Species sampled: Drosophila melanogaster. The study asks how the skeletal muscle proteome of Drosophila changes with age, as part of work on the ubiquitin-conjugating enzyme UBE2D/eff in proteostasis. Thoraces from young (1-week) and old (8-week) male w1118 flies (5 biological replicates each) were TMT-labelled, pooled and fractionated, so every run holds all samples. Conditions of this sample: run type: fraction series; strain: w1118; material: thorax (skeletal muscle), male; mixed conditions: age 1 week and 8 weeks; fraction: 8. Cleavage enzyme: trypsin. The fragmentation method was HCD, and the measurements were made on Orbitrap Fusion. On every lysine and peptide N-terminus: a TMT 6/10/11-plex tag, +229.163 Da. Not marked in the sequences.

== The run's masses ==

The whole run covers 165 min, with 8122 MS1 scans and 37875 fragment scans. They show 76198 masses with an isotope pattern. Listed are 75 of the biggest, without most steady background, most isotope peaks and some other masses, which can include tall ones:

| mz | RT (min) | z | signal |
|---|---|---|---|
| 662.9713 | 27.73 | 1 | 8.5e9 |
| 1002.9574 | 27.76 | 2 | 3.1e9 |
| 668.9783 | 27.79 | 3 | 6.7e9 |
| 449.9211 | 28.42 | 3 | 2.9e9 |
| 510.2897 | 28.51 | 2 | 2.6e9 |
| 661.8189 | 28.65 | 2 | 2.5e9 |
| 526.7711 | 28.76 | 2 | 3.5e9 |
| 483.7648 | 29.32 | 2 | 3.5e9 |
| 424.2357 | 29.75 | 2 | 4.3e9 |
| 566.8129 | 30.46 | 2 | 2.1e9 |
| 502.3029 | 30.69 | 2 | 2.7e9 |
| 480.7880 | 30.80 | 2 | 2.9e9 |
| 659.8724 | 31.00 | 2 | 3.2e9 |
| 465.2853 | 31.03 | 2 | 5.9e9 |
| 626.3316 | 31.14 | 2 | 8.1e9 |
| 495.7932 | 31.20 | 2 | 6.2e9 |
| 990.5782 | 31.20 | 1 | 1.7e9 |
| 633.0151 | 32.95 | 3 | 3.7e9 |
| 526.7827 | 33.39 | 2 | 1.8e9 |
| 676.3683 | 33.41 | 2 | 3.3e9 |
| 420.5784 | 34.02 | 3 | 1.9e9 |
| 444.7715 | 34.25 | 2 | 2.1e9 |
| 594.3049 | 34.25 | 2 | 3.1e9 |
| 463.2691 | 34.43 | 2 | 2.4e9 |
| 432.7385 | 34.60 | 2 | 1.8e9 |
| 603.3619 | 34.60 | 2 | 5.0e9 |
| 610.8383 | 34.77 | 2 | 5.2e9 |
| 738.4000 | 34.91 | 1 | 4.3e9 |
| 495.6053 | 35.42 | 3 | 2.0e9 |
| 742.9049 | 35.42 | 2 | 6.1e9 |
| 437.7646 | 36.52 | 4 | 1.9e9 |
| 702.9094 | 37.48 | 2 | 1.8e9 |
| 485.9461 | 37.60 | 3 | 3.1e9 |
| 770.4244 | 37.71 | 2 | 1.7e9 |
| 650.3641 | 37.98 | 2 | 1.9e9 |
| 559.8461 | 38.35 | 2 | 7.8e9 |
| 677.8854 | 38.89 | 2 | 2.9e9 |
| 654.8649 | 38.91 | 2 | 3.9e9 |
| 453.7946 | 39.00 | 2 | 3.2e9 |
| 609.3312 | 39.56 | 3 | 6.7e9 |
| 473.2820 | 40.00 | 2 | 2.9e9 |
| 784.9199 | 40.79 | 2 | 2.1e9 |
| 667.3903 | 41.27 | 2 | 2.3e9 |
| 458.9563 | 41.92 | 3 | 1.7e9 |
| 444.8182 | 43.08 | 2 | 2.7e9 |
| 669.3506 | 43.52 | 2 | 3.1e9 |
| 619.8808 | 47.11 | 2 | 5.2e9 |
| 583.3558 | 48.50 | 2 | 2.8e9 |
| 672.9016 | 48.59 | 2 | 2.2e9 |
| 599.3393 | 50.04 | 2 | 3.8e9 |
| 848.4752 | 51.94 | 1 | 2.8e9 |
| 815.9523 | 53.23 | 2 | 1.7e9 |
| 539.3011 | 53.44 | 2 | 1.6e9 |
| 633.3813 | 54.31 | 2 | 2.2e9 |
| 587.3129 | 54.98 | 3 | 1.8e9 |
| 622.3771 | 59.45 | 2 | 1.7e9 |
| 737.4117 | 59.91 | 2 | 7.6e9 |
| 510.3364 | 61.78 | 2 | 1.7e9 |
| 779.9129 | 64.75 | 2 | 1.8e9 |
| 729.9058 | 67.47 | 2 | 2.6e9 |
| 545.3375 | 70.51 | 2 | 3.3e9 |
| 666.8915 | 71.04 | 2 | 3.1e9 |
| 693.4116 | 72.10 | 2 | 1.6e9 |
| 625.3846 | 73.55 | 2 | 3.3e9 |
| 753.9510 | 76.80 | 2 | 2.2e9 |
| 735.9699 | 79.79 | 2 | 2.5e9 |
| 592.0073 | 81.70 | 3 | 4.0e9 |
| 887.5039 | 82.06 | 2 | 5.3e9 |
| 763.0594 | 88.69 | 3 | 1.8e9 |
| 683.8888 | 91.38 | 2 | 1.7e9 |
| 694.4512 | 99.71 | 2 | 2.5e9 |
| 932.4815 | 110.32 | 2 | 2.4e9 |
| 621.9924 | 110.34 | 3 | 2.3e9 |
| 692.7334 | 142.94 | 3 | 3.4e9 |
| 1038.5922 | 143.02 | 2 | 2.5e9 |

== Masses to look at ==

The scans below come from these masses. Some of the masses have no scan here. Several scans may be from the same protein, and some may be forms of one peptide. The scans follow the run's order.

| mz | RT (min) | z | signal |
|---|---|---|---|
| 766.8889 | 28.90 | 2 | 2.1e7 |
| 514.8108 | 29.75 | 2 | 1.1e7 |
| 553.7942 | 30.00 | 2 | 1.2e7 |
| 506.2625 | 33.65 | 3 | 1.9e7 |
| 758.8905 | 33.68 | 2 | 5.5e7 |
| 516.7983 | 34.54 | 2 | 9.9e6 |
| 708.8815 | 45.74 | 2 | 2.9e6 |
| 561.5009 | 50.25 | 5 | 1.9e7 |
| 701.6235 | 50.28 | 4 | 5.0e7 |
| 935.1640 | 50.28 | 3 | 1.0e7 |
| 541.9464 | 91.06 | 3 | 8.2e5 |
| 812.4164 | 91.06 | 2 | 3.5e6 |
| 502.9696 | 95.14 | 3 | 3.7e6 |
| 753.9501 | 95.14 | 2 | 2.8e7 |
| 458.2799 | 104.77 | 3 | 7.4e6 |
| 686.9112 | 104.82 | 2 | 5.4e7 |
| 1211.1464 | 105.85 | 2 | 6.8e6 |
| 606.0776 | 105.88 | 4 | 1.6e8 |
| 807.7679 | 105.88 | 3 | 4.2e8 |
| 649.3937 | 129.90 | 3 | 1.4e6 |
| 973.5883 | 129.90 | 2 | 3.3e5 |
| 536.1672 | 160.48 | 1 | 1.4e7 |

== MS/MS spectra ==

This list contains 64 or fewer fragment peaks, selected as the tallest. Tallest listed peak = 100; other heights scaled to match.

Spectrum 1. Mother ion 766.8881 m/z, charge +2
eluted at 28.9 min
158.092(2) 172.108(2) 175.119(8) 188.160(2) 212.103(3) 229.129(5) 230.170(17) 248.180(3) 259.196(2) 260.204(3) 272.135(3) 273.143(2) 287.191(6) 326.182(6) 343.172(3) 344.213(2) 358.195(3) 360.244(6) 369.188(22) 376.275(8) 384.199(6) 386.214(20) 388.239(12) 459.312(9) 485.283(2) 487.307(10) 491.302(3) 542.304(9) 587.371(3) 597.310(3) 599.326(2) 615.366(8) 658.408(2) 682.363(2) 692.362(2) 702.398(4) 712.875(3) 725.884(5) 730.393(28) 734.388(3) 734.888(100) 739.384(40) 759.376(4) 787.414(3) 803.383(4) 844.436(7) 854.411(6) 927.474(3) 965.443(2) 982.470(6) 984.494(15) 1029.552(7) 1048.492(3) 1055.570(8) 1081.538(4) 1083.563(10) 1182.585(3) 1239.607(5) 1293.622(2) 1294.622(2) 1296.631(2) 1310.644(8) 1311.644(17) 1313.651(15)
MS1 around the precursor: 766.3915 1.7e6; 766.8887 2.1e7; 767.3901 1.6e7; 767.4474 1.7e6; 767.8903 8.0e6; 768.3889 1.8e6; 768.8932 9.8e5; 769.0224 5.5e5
Putative peptide: GTVQDGGM[+15.9949]GVPGGR, probability 99%
From: Phosphatidylinositol-binding clathrin assembly protein LAP (lap, Q9VI75)
Peak identities: 158.092 -> y1-NH3 | 175.119 -> y1 | 212.103 -> internal PGG | 230.170 -> tag ion | 259.196 -> a1 | 272.135 -> y3-NH3 | 287.191 -> b1 | 360.244 -> a2 | 369.188 -> y4-NH3 | 386.214 -> y4 | 388.239 -> b2 | 459.312 -> a3 | 485.283 -> y5 | 487.307 -> b3 | 542.304 -> y6 | 587.371 -> a4 | 615.366 -> b4 | 682.363 -> y8-CH4SO | 702.398 -> a5 | 730.393 -> b5 | 734.888 -> precursor-CH4SO^2+ | 739.384 -> y9-CH4SO | 787.414 -> b6 | 803.383 -> y9 | 844.436 -> b7 | 854.411 -> y10-CH4SO | 927.474 -> b8-CH4SO | 982.470 -> y11-CH4SO | 984.494 -> b9-CH4SO | 1048.492 -> b9 | 1081.538 -> y12-CH4SO | 1083.563 -> b10-CH4SO | 1182.585 -> y13-CH4SO

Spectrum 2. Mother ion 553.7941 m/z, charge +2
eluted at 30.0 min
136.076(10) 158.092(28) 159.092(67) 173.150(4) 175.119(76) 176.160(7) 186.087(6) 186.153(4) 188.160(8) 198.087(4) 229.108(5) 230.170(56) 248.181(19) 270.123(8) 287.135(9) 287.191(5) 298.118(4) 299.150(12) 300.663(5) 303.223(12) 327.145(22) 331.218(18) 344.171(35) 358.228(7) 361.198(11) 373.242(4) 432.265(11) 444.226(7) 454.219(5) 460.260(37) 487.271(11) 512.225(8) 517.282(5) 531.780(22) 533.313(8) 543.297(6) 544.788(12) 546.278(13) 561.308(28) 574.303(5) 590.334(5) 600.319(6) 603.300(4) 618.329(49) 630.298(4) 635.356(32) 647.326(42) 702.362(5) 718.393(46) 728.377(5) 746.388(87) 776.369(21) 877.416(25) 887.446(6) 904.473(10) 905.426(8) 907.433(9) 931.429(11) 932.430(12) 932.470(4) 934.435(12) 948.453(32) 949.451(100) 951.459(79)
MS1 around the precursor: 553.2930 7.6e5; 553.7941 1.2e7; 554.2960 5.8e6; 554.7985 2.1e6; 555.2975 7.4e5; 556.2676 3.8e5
Putative peptide: TETGQWR, probability 99%
From: Glutamate synthase [NADH] (Glts, M9NFH8)
Peak identities: 158.092 -> y1-NH3 | 159.092 -> Imm-W | 175.119 -> y1 | 186.087 -> internal GQ | 230.170 -> tag ion | 287.135 -> internal TGQ | 303.223 -> a1 | 331.218 -> b1 | 344.171 -> y2-NH3 | 361.198 -> y2 | 432.265 -> a2 | 460.260 -> b2 | 533.313 -> a3 | 543.297 -> b3-H2O | 544.788 -> precursor-H2O^2+ | 546.278 -> y4 | 561.308 -> b3 | 590.334 -> a4 | 600.319 -> b4-H2O | 618.329 -> b4 | 630.298 -> y5-NH3 | 647.326 -> y5 | 718.393 -> a5 | 728.377 -> b5-H2O | 746.388 -> b5 | 776.369 -> y6 | 904.473 -> a6 | 932.470 -> b6

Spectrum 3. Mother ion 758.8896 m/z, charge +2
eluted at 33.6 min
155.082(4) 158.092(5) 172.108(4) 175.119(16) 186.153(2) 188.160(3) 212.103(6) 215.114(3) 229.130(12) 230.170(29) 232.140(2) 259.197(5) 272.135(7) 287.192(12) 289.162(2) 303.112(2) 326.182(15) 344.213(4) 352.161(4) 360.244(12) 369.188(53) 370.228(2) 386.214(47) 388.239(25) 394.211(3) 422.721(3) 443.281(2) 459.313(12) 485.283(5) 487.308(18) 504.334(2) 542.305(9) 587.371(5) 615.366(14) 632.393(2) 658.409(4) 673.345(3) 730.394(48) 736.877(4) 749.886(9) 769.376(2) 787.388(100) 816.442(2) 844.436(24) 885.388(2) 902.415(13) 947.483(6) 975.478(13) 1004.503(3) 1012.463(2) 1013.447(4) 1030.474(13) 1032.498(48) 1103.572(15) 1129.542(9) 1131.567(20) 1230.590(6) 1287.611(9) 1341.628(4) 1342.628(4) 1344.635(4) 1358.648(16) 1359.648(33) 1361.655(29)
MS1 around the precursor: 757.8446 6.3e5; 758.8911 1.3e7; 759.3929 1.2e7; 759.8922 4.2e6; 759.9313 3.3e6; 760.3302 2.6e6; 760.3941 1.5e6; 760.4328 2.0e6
Relative to scan 1, this peptide measures about 16.00 Da lighter. Shared peaks include scan 1's b3, b4, b5, b7, y1, y4, y5 and y6. Moved by the same mass: scan 1's b9 to 1032.498, y9 to 787.388.
Putative peptide: GTVQDGGMGVPGGR, probability 99%
From: Phosphatidylinositol-binding clathrin assembly protein LAP (lap, Q9VI75)
Peak identities: 155.082 -> internal PG | 158.092 -> y1-NH3 | 175.119 -> y1 | 212.103 -> internal PGG | 215.114 -> y2-NH3 | 230.170 -> tag ion | 232.140 -> y2 | 259.197 -> a1 | 272.135 -> y3-NH3 | 287.192 -> b1 | 289.162 -> y3 | 303.112 -> internal GGMG | 360.244 -> a2 | 369.188 -> y4-NH3 | 370.228 -> b2-H2O | 386.214 -> y4 | 388.239 -> b2 | 459.313 -> a3 | 485.283 -> y5 | 487.308 -> b3 | 542.305 -> y6 | 587.371 -> a4 | 615.366 -> b4 | 673.345 -> y7 | 730.394 -> b5 | 749.886 -> precursor-H2O^2+ | 787.388 -> y9 | 816.442 -> a7 | 844.436 -> b7 | 885.388 -> y10-NH3 | 902.415 -> y10 | 947.483 -> a8 | 975.478 -> b8 | 1004.503 -> a9 | 1012.463 -> y11-H2O | 1013.447 -> y11-NH3 | 1030.474 -> y11 | 1032.498 -> b9 | 1103.572 -> a10 | 1129.542 -> y12 | 1131.567 -> b10 | 1230.590 -> y13

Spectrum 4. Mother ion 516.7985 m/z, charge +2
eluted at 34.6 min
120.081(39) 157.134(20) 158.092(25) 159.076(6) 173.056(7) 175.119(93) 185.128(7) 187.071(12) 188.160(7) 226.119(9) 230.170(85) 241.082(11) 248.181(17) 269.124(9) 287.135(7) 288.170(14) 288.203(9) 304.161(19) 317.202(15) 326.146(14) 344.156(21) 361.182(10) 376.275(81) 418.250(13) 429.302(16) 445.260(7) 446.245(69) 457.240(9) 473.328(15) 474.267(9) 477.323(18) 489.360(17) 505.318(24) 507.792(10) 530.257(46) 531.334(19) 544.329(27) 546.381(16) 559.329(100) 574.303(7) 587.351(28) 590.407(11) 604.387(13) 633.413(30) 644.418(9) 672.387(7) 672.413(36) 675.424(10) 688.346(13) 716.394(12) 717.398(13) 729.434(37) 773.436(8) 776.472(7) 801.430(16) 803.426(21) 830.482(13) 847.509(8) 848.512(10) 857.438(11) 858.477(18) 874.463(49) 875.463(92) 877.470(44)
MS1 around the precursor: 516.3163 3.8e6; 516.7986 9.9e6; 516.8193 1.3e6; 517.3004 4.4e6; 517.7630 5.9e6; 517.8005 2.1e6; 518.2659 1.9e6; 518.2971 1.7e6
Putative peptide: SELIGER, probability 90%
From: LD12265p (Snx21, Q9VQG1)
Peak identities: 158.092 -> y1-NH3 | 175.119 -> y1 | 230.170 -> tag ion | 287.135 -> y2-NH3 | 304.161 -> y2 | 317.202 -> b1 | 344.156 -> y3-NH3 | 361.182 -> y3 | 418.250 -> a2 | 446.245 -> b2 | 457.240 -> y4-NH3 | 474.267 -> y4 | 507.792 -> precursor-H2O^2+ | 531.334 -> a3 | 559.329 -> b3 | 587.351 -> y5 | 644.418 -> a4 | 672.413 -> b4 | 716.394 -> y6 | 729.434 -> b5 | 830.482 -> a6 | 858.477 -> b6

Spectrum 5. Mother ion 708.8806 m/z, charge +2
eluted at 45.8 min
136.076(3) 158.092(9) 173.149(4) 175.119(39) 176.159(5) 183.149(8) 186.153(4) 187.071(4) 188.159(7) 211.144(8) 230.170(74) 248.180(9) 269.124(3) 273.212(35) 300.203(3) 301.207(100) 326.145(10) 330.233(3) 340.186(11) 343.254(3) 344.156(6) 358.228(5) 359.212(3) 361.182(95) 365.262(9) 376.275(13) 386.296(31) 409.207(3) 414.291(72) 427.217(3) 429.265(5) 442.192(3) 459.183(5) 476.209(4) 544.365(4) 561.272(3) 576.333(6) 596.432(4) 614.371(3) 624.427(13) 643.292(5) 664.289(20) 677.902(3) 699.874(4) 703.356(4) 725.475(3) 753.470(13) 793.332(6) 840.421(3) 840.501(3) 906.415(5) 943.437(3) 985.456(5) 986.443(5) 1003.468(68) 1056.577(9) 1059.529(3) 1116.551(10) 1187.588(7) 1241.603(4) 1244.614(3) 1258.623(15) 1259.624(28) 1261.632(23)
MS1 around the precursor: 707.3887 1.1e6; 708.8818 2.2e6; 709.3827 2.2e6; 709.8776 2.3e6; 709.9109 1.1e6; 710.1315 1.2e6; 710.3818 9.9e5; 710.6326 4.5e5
Putative peptide: AIPLESTDGER, probability 99%
From: Nuclear factor I, isoform B (NfI, Q86P06)
Peak identities: 158.092 -> y1-NH3 | 175.119 -> y1 | 183.149 -> internal IP-CO | 187.071 -> internal GE | 211.144 -> internal IP | 230.170 -> tag ion | 273.212 -> a1 | 301.207 -> b1 | 340.186 -> internal PLE | 344.156 -> y3-NH3 | 361.182 -> y3 | 386.296 -> a2 | 414.291 -> b2 | 427.217 -> internal PLES | 459.183 -> y4-NH3 | 476.209 -> y4 | 596.432 -> a4 | 624.427 -> b4 | 643.292 -> internal PLESTD | 664.289 -> y6 | 699.874 -> precursor-H2O^2+ | 725.475 -> a5 | 753.470 -> b5 | 793.332 -> y7 | 840.501 -> b6 | 906.415 -> y8 | 985.456 -> y9-H2O | 986.443 -> y9-NH3 | 1003.468 -> y9 | 1056.577 -> b8 | 1116.551 -> y10

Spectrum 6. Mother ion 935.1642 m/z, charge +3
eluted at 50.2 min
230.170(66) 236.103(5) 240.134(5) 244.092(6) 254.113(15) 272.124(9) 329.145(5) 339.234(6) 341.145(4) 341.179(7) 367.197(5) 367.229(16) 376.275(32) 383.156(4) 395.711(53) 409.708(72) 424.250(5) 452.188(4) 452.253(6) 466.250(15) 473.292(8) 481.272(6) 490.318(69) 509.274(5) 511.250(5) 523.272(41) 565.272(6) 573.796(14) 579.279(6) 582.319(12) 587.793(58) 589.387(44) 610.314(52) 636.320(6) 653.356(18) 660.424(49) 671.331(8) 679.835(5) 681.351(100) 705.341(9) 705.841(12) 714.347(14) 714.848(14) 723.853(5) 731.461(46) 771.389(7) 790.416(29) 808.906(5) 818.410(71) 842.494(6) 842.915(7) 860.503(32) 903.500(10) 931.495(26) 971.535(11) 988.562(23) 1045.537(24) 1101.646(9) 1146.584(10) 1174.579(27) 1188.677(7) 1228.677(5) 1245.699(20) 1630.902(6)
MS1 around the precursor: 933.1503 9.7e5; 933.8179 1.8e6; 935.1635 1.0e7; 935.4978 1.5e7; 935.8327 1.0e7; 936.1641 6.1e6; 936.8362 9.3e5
Putative peptide: HGGEAHINEPSSIGSLQEAAVNK, probability 99%
From: Glutamate synthase [NADH] (Glts, M9NFH8)
Peak identities: 230.170 -> tag ion | 244.092 -> internal NE | 254.113 -> internal PSS-H2O | 272.124 -> internal PSS | 329.145 -> internal QEA | 339.234 -> a1 | 341.145 -> internal NEP | 341.179 -> b5^2+ | 367.229 -> b1 | 376.275 -> y1 | 409.708 -> b6^2+ | 424.250 -> b2 | 466.250 -> b7^2+ | 473.292 -> y2-NH3 | 481.272 -> b3 | 490.318 -> y2 | 523.272 -> b8^2+ | 579.279 -> b9-NH3^2+ | 582.319 -> a4 | 587.793 -> b9^2+ | 589.387 -> y3 | 610.314 -> b4 | 636.320 -> b10^2+ | 653.356 -> a5 | 660.424 -> y4 | 679.835 -> b11^2+ | 681.351 -> b5 | 714.347 -> b12-H2O^2+ | 714.848 -> b12-H2O^2+ isotope | 731.461 -> y5 | 790.416 -> a6 | 818.410 -> b6 | 842.494 -> y6-H2O | 842.915 -> b15-H2O^2+ | 860.503 -> y6 | 903.500 -> a7 | 931.495 -> b7 | 971.535 -> y7-NH3 | 988.562 -> y7 | 1045.537 -> b8 | 1101.646 -> y8 | 1146.584 -> a9 | 1174.579 -> b9 | 1188.677 -> y9 | 1228.677 -> y10-NH3 | 1245.699 -> y10

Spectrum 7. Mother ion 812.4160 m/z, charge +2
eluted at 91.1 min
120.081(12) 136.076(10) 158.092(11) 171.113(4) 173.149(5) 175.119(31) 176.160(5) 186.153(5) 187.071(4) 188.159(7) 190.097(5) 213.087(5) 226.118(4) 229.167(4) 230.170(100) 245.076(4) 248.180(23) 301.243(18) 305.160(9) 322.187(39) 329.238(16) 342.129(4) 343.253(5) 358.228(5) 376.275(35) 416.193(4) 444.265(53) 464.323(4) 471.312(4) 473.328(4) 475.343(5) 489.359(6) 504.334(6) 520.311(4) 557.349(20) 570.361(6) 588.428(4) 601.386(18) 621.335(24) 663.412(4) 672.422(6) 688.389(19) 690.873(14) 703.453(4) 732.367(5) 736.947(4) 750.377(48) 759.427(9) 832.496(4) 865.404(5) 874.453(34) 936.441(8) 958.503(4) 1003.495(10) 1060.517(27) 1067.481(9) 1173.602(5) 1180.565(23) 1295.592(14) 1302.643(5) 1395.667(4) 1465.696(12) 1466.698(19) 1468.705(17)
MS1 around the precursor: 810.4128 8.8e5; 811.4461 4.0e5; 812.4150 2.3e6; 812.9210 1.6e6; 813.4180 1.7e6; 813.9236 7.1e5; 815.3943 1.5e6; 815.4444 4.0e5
Putative peptide: VDLMADEGIEFR, probability 99%
From: Glutamate synthase [NADH] (Glts, M9NFH8)
Peak identities: 120.081 -> Imm-F | 158.092 -> y1-NH3 | 171.113 -> internal GI | 175.119 -> y1 | 187.071 -> internal AD | 230.170 -> tag ion | 245.076 -> internal DE | 301.243 -> a1 | 305.160 -> y2-NH3 | 322.187 -> y2 | 329.238 -> b1 | 444.265 -> b2 | 557.349 -> b3 | 621.335 -> y5 | 688.389 -> b4 | 732.367 -> y6-H2O | 750.377 -> y6 | 759.427 -> b5 | 865.404 -> y7 | 874.453 -> b6 | 936.441 -> y8 | 1003.495 -> b7 | 1060.517 -> b8 | 1067.481 -> y9 | 1173.602 -> b9 | 1180.565 -> y10 | 1295.592 -> y11 | 1302.643 -> b10

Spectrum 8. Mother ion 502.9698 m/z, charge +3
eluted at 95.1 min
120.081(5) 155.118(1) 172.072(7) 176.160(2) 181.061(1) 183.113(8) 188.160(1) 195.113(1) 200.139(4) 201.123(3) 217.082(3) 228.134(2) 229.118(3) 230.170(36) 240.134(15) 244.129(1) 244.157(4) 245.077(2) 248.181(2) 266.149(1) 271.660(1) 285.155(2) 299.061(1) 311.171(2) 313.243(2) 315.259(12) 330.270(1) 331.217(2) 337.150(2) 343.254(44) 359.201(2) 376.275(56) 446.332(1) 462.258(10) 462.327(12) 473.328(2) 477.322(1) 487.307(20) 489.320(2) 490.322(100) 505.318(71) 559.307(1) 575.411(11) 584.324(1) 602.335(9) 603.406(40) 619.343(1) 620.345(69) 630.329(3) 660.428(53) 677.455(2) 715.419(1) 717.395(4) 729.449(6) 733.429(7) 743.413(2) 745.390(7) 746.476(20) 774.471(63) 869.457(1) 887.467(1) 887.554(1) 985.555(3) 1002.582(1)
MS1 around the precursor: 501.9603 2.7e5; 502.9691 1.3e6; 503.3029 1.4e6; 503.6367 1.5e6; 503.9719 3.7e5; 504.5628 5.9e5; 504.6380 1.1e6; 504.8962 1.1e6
Putative peptide: LFIGNLDEK, probability 99%
From: RNA-binding protein lark (lark, Q94901)
Peak identities: 120.081 -> Imm-F | 172.072 -> internal GN | 200.139 -> internal NL-CO | 201.123 -> internal LD-CO | 217.082 -> internal DE-CO | 228.134 -> internal NL | 229.118 -> internal LD | 230.170 -> tag ion | 244.157 -> y2-H2O^2+ | 245.077 -> internal DE | 285.155 -> internal IGN | 315.259 -> a1 | 343.254 -> b1 | 376.275 -> y1 | 462.327 -> a2 | 487.307 -> y2-H2O | 490.322 -> b2 | 505.318 -> y2 | 575.411 -> a3 | 602.335 -> y3-H2O | 603.406 -> b3 | 620.345 -> y3 | 660.428 -> b4 | 715.419 -> y4-H2O | 733.429 -> y4 | 746.476 -> a5 | 774.471 -> b5 | 887.467 -> y6-NH3 | 887.554 -> b6 | 985.555 -> b7-NH3 | 1002.582 -> b7

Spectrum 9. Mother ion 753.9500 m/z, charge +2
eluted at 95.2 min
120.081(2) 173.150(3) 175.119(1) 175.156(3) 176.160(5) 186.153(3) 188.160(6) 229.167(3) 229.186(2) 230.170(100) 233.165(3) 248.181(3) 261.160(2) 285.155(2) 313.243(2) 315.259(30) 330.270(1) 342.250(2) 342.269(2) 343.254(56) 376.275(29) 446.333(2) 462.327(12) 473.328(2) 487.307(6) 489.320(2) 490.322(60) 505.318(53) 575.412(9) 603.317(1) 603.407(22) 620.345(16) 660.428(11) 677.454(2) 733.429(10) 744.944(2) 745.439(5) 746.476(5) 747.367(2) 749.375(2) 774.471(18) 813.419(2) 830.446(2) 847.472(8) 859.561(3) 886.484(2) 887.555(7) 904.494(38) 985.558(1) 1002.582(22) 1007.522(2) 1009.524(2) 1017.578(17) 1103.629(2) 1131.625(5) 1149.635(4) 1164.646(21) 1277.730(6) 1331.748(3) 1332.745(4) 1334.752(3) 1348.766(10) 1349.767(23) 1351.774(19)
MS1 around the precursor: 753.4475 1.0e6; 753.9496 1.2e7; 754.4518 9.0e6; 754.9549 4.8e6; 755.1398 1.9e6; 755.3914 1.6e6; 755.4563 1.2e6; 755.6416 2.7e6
The same neutral mass as scan 8, at another charge and at about the same time. Shared peaks include scan 8's b4, b5, b6, b7, y1, y2, y3 and y4.
Putative peptide: LFIGNLDEK, probability 99%
From: RNA-binding protein lark (lark, Q94901)
Peak identities: 120.081 -> Imm-F | 230.170 -> tag ion | 233.165 -> internal FI-CO | 261.160 -> internal FI | 285.155 -> internal IGN | 315.259 -> a1 | 343.254 -> b1 | 376.275 -> y1 | 462.327 -> a2 | 487.307 -> y2-H2O | 490.322 -> b2 | 505.318 -> y2 | 575.412 -> a3 | 603.317 -> y3-NH3 | 603.407 -> b3 | 620.345 -> y3 | 660.428 -> b4 | 733.429 -> y4 | 744.944 -> precursor-H2O^2+ | 745.439 -> precursor-NH3^2+ | 746.476 -> a5 | 774.471 -> b5 | 830.446 -> y5-NH3 | 847.472 -> y5 | 859.561 -> a6 | 886.484 -> y6-H2O | 887.555 -> b6 | 904.494 -> y6 | 985.558 -> b7-NH3 | 1002.582 -> b7 | 1017.578 -> y7 | 1103.629 -> a8 | 1131.625 -> b8 | 1164.646 -> y8

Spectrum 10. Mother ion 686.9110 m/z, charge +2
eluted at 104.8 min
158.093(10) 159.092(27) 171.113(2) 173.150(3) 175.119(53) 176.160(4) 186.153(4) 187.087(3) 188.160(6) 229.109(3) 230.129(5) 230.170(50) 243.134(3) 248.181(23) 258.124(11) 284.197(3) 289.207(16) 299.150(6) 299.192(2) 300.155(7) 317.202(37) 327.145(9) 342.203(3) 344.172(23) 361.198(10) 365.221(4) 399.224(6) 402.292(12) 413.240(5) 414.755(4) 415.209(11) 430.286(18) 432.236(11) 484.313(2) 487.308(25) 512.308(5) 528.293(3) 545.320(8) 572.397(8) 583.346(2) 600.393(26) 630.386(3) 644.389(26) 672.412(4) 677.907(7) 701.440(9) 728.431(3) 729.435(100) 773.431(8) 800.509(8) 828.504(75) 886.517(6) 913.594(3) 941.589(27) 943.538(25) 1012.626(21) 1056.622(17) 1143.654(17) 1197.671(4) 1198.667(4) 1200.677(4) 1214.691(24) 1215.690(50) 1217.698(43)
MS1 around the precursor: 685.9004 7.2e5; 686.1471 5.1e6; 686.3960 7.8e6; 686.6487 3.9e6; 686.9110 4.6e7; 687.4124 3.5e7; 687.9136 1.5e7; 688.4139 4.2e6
Putative peptide: SLGLEVIAWR, probability 99%
From: Glutamate synthase [NADH] (Glts, M9NFH8)
Peak identities: 158.093 -> y1-NH3 | 159.092 -> Imm-W | 171.113 -> internal LG | 175.119 -> y1 | 230.129 -> internal AW-CO | 230.170 -> tag ion | 243.134 -> internal LE | 258.124 -> internal AW | 284.197 -> internal LGL | 289.207 -> a1 | 300.155 -> internal GLE | 317.202 -> b1 | 342.203 -> internal LEV | 344.172 -> y2-NH3 | 361.198 -> y2 | 399.224 -> internal GLEV | 402.292 -> a2 | 413.240 -> internal LGLE | 415.209 -> y3-NH3 | 430.286 -> b2 | 432.236 -> y3 | 487.308 -> b3 | 528.293 -> y4-NH3 | 545.320 -> y4 | 572.397 -> a4 | 600.393 -> b4 | 644.389 -> y5 | 677.907 -> precursor-H2O^2+ | 701.440 -> a5 | 729.435 -> b5 | 773.431 -> y6 | 800.509 -> a6 | 828.504 -> b6 | 886.517 -> y7 | 913.594 -> a7 | 941.589 -> b7 | 943.538 -> y8 | 1012.626 -> b8 | 1056.622 -> y9

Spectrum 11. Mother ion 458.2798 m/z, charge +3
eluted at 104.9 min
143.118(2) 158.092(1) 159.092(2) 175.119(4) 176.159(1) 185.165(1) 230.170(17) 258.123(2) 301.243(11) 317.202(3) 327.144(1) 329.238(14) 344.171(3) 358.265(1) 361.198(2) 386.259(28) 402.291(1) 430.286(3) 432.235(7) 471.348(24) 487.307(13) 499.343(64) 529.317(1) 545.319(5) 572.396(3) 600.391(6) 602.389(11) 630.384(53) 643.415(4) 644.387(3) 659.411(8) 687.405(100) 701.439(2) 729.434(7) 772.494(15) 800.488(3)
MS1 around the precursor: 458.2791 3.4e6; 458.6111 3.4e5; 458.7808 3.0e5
Same neutral mass as scan 10, at another charge and at about the same time. Shared peaks include scan 10's b3, b4, b5, y1, y2, y3, y4 and y5.
Putative peptide: SLGLEVIAWR, probability 90%
From: Glutamate synthase [NADH] (Glts, M9NFH8)
Peak identities: 158.092 -> y1-NH3 | 159.092 -> Imm-W | 175.119 -> y1 | 230.170 -> tag ion | 317.202 -> b1 | 344.171 -> y2-NH3 | 361.198 -> y2 | 402.291 -> a2 | 430.286 -> b2 | 432.235 -> y3 | 487.307 -> b3 | 545.319 -> y4 | 572.396 -> a4 | 600.391 -> b4 | 644.387 -> y5 | 701.439 -> a5 | 729.434 -> b5

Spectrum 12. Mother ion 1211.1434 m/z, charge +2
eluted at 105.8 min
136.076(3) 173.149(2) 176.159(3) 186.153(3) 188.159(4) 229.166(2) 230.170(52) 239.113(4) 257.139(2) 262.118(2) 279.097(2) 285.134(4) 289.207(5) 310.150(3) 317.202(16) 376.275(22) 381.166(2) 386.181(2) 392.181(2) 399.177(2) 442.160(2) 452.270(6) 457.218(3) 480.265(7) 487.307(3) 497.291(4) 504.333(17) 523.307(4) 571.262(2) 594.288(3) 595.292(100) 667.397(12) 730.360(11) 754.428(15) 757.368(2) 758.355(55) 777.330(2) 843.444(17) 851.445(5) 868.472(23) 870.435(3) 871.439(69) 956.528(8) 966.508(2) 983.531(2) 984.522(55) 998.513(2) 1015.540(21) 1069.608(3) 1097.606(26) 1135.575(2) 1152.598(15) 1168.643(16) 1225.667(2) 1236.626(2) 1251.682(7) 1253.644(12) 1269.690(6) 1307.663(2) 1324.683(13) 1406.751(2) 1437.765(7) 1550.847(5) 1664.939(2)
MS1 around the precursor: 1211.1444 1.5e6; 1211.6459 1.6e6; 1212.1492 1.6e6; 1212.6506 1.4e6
Putative peptide: SYDYLLLATHFNSYQK, probability 99%
From: Ferritin light chain (Fer2LCH, Q9VA83)
Peak identities: 136.076 -> Imm-Y | 230.170 -> tag ion | 239.113 -> internal TH | 257.139 -> internal HF-CO | 262.118 -> internal FN | 279.097 -> internal YD | 285.134 -> internal HF | 289.207 -> a1 | 310.150 -> internal ATH | 317.202 -> b1 | 376.275 -> y1 | 386.181 -> internal THF | 392.181 -> internal DYL | 399.177 -> internal HFN | 442.160 -> internal YDY | 452.270 -> a2 | 457.218 -> internal ATHF | 480.265 -> b2 | 487.307 -> y2-NH3 | 504.333 -> y2 | 595.292 -> b3 | 667.397 -> y3 | 730.360 -> a4 | 754.428 -> y4 | 758.355 -> b4 | 843.444 -> a5 | 851.445 -> y5-NH3 | 868.472 -> y5 | 871.439 -> b5 | 956.528 -> a6 | 966.508 -> b6-H2O | 984.522 -> b6 | 998.513 -> y6-NH3 | 1015.540 -> y6 | 1069.608 -> a7 | 1097.606 -> b7 | 1135.575 -> y7-NH3 | 1152.598 -> y7 | 1168.643 -> b8 | 1236.626 -> y8-NH3 | 1251.682 -> b9-H2O | 1253.644 -> y8 | 1269.690 -> b9 | 1307.663 -> y9-NH3 | 1324.683 -> y9 | 1406.751 -> b10 | 1437.765 -> y10 | 1550.847 -> y11

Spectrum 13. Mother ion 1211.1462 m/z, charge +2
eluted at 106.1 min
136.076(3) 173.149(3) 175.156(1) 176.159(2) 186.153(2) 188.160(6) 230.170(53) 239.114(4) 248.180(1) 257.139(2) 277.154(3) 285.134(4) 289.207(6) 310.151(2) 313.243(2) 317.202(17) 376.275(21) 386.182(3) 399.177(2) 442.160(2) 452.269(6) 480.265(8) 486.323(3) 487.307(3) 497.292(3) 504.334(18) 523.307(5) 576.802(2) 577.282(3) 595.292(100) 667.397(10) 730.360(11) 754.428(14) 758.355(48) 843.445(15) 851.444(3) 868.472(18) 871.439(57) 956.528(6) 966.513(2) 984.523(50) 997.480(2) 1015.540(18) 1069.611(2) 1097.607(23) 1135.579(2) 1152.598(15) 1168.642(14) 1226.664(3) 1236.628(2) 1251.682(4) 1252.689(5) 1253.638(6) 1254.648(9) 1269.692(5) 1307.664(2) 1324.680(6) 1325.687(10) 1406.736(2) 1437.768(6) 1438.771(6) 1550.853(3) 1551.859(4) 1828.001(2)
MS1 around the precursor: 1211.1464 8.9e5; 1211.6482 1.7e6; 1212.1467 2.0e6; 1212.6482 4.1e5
The same precursor as scan 12 and at about the same time. The peaks in common include scan 12's y4, y5, y6, y7, y8, y9, y10 and y11.
Putative peptide: SYDYLLLATHFNSYQK, probability 99%
From: Ferritin light chain (Fer2LCH, Q9VA83)
Peak identities: 136.076 -> Imm-Y | 230.170 -> tag ion | 239.114 -> internal TH | 257.139 -> internal HF-CO | 277.154 -> internal YL | 285.134 -> internal HF | 289.207 -> a1 | 310.151 -> internal ATH | 317.202 -> b1 | 376.275 -> y1 | 386.182 -> internal THF | 399.177 -> internal HFN | 442.160 -> internal YDY | 452.269 -> a2 | 480.265 -> b2 | 486.323 -> y2-H2O | 487.307 -> y2-NH3 | 504.334 -> y2 | 577.282 -> b3-H2O | 595.292 -> b3 | 667.397 -> y3 | 730.360 -> a4 | 754.428 -> y4 | 758.355 -> b4 | 843.445 -> a5 | 851.444 -> y5-NH3 | 868.472 -> y5 | 871.439 -> b5 | 956.528 -> a6 | 966.513 -> b6-H2O | 984.523 -> b6 | 1015.540 -> y6 | 1069.611 -> a7 | 1097.607 -> b7 | 1135.579 -> y7-NH3 | 1152.598 -> y7 | 1168.642 -> b8 | 1236.628 -> y8-NH3 | 1251.682 -> b9-H2O | 1252.689 -> b9-H2O isotope | 1253.638 -> y8 | 1254.648 -> y8 isotope | 1269.692 -> b9 | 1307.664 -> y9-NH3 | 1324.680 -> y9 | 1325.687 -> y9 isotope | 1437.768 -> y10 | 1438.771 -> y10 isotope | 1550.853 -> y11 | 1551.859 -> y11 isotope

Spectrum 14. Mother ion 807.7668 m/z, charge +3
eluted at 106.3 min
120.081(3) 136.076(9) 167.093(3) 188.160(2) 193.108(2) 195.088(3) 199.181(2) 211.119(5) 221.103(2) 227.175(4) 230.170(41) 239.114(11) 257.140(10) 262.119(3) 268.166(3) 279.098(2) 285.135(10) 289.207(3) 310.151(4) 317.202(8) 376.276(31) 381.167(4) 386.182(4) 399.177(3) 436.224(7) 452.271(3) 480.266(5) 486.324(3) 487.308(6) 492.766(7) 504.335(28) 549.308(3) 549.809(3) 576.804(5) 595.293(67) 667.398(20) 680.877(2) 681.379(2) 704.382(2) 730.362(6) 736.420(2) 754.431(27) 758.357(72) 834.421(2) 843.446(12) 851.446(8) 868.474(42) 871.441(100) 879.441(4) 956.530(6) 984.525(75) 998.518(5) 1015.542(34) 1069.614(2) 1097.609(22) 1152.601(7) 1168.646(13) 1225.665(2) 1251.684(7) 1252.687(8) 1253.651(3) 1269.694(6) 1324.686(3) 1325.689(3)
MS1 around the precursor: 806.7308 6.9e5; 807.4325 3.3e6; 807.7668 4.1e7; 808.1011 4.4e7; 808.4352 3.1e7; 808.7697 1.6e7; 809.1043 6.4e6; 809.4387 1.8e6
Same neutral mass as scan 13, at another charge and at about the same time. Shared peaks include scan 13's y2, y3, y4, y5, y6, y7, y8 and y9.
Putative peptide: SYDYLLLATHFNSYQK, probability 99%
From: Ferritin light chain (Fer2LCH, Q9VA83)
Peak identities: 120.081 -> Imm-F | 136.076 -> Imm-Y | 199.181 -> internal LL-CO | 211.119 -> internal TH-CO | 221.103 -> internal TH-H2O | 227.175 -> internal LL | 230.170 -> tag ion | 239.114 -> internal TH | 257.140 -> internal HF-CO | 262.119 -> internal FN | 279.098 -> internal YD | 285.135 -> internal HF | 289.207 -> a1 | 310.151 -> internal ATH | 317.202 -> b1 | 376.276 -> y1 | 386.182 -> internal THF | 399.177 -> internal HFN | 452.271 -> a2 | 480.266 -> b2 | 486.324 -> y2-H2O | 487.308 -> y2-NH3 | 504.335 -> y2 | 576.804 -> y7^2+ | 595.293 -> b3 | 667.398 -> y3 | 730.362 -> a4 | 736.420 -> y4-H2O | 754.431 -> y4 | 758.357 -> b4 | 843.446 -> a5 | 851.446 -> y5-NH3 | 868.474 -> y5 | 871.441 -> b5 | 956.530 -> a6 | 984.525 -> b6 | 998.518 -> y6-NH3 | 1015.542 -> y6 | 1069.614 -> a7 | 1097.609 -> b7 | 1152.601 -> y7 | 1168.646 -> b8 | 1251.684 -> b9-H2O | 1252.687 -> b9-H2O isotope | 1253.651 -> y8 | 1269.694 -> b9 | 1324.686 -> y9 | 1325.689 -> y9 isotope

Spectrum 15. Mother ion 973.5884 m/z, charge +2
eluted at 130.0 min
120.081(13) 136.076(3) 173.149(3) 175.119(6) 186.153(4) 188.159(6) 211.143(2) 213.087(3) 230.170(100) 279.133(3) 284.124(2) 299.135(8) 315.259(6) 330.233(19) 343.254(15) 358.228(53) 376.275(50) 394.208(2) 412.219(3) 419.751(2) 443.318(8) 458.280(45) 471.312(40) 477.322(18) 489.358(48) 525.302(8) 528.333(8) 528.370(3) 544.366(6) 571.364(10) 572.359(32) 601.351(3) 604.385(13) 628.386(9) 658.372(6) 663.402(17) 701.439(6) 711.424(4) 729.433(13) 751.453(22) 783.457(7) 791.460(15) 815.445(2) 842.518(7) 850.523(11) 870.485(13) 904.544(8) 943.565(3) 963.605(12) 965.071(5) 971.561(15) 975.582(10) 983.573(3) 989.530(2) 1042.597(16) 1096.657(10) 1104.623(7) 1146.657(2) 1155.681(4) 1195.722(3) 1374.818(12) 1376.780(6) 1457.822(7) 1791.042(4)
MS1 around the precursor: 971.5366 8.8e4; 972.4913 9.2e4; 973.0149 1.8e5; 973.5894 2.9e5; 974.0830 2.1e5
Putative peptide: QITPNSILVFDLK, probability 99%
From: Protein yellow (yellow-c, Q9VJQ3)
Peak identities: 120.081 -> Imm-F | 230.170 -> tag ion | 299.135 -> internal PNS | 330.233 -> a1 | 358.228 -> b1 | 376.275 -> y1 | 412.219 -> internal PNSI | 443.318 -> a2 | 471.312 -> b2 | 489.358 -> y2 | 525.302 -> internal PNSIL | 544.366 -> a3 | 572.359 -> b3 | 604.385 -> y3 | 729.433 -> y11-H2O^2+ | 751.453 -> y4 | 783.457 -> b5 | 850.523 -> y5 | 870.485 -> b6 | 963.605 -> y6 | 965.071 -> precursor-NH3^2+ | 983.573 -> b7 | 1096.657 -> b8 | 1195.722 -> b9 | 1374.818 -> y10 | 1457.822 -> b11
Likely interfering peptide: LDLGTLEAIQWTK (2+), giving 458.280 -> b2 | 477.322 -> y2 | 571.364 -> b3 | 628.386 -> b4 | 663.402 -> y3 | 791.460 -> y4 | 842.518 -> b6 | 904.544 -> y5 | 971.561 -> b7 | 975.582 -> y6 | 1042.597 -> b8 | 1104.623 -> y7 | 1155.681 -> b9

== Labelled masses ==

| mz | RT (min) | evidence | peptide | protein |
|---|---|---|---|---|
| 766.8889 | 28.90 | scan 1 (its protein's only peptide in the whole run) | GTVQDGGM[+15.9949]GVPGGR | lap (rests on one peptide) |
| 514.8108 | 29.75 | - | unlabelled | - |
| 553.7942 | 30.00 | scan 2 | TETGQWR | Glts |
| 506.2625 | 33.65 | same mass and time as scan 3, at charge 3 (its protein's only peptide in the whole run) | GTVQDGGMGVPGGR | lap (rests on one peptide) |
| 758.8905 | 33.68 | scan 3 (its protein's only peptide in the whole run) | GTVQDGGMGVPGGR | lap (rests on one peptide) |
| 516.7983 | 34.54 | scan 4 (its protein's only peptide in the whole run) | SELIGER | Snx21 (rests on one peptide) |
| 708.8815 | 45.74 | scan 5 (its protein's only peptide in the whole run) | AIPLESTDGER | NfI (rests on one peptide) |
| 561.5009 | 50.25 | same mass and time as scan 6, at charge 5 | HGGEAHINEPSSIGSLQEAAVNK | Glts |
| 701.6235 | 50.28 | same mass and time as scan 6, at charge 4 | HGGEAHINEPSSIGSLQEAAVNK | Glts |
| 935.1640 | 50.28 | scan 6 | HGGEAHINEPSSIGSLQEAAVNK | Glts |
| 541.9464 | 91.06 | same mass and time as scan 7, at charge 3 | VDLMADEGIEFR | Glts |
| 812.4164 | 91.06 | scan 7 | VDLMADEGIEFR | Glts |
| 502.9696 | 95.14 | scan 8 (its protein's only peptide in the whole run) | LFIGNLDEK | lark (rests on one peptide) |
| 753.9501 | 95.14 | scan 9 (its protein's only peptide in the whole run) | LFIGNLDEK | lark (rests on one peptide) |
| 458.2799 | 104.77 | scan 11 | SLGLEVIAWR | Glts |
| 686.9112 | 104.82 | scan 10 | SLGLEVIAWR | Glts |
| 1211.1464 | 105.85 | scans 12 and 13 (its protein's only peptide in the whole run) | SYDYLLLATHFNSYQK | Fer2LCH (rests on one peptide) |
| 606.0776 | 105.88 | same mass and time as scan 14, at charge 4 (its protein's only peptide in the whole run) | SYDYLLLATHFNSYQK | Fer2LCH (rests on one peptide) |
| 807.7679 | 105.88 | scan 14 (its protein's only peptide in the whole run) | SYDYLLLATHFNSYQK | Fer2LCH (rests on one peptide) |
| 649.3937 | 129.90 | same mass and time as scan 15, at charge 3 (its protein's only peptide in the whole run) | QITPNSILVFDLK | yellow-c (rests on one peptide) |
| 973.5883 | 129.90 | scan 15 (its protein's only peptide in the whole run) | QITPNSILVFDLK | yellow-c (rests on one peptide) |
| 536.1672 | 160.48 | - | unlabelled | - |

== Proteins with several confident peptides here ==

- Scans 2, 6, 7, 10 and 11: 4 peptides of Glutamate synthase [NADH] (Glts, M9NFH8). These scans cover residues 184-193, 883-905, 1824-1835 and 2004-2010 of its 2115 residues.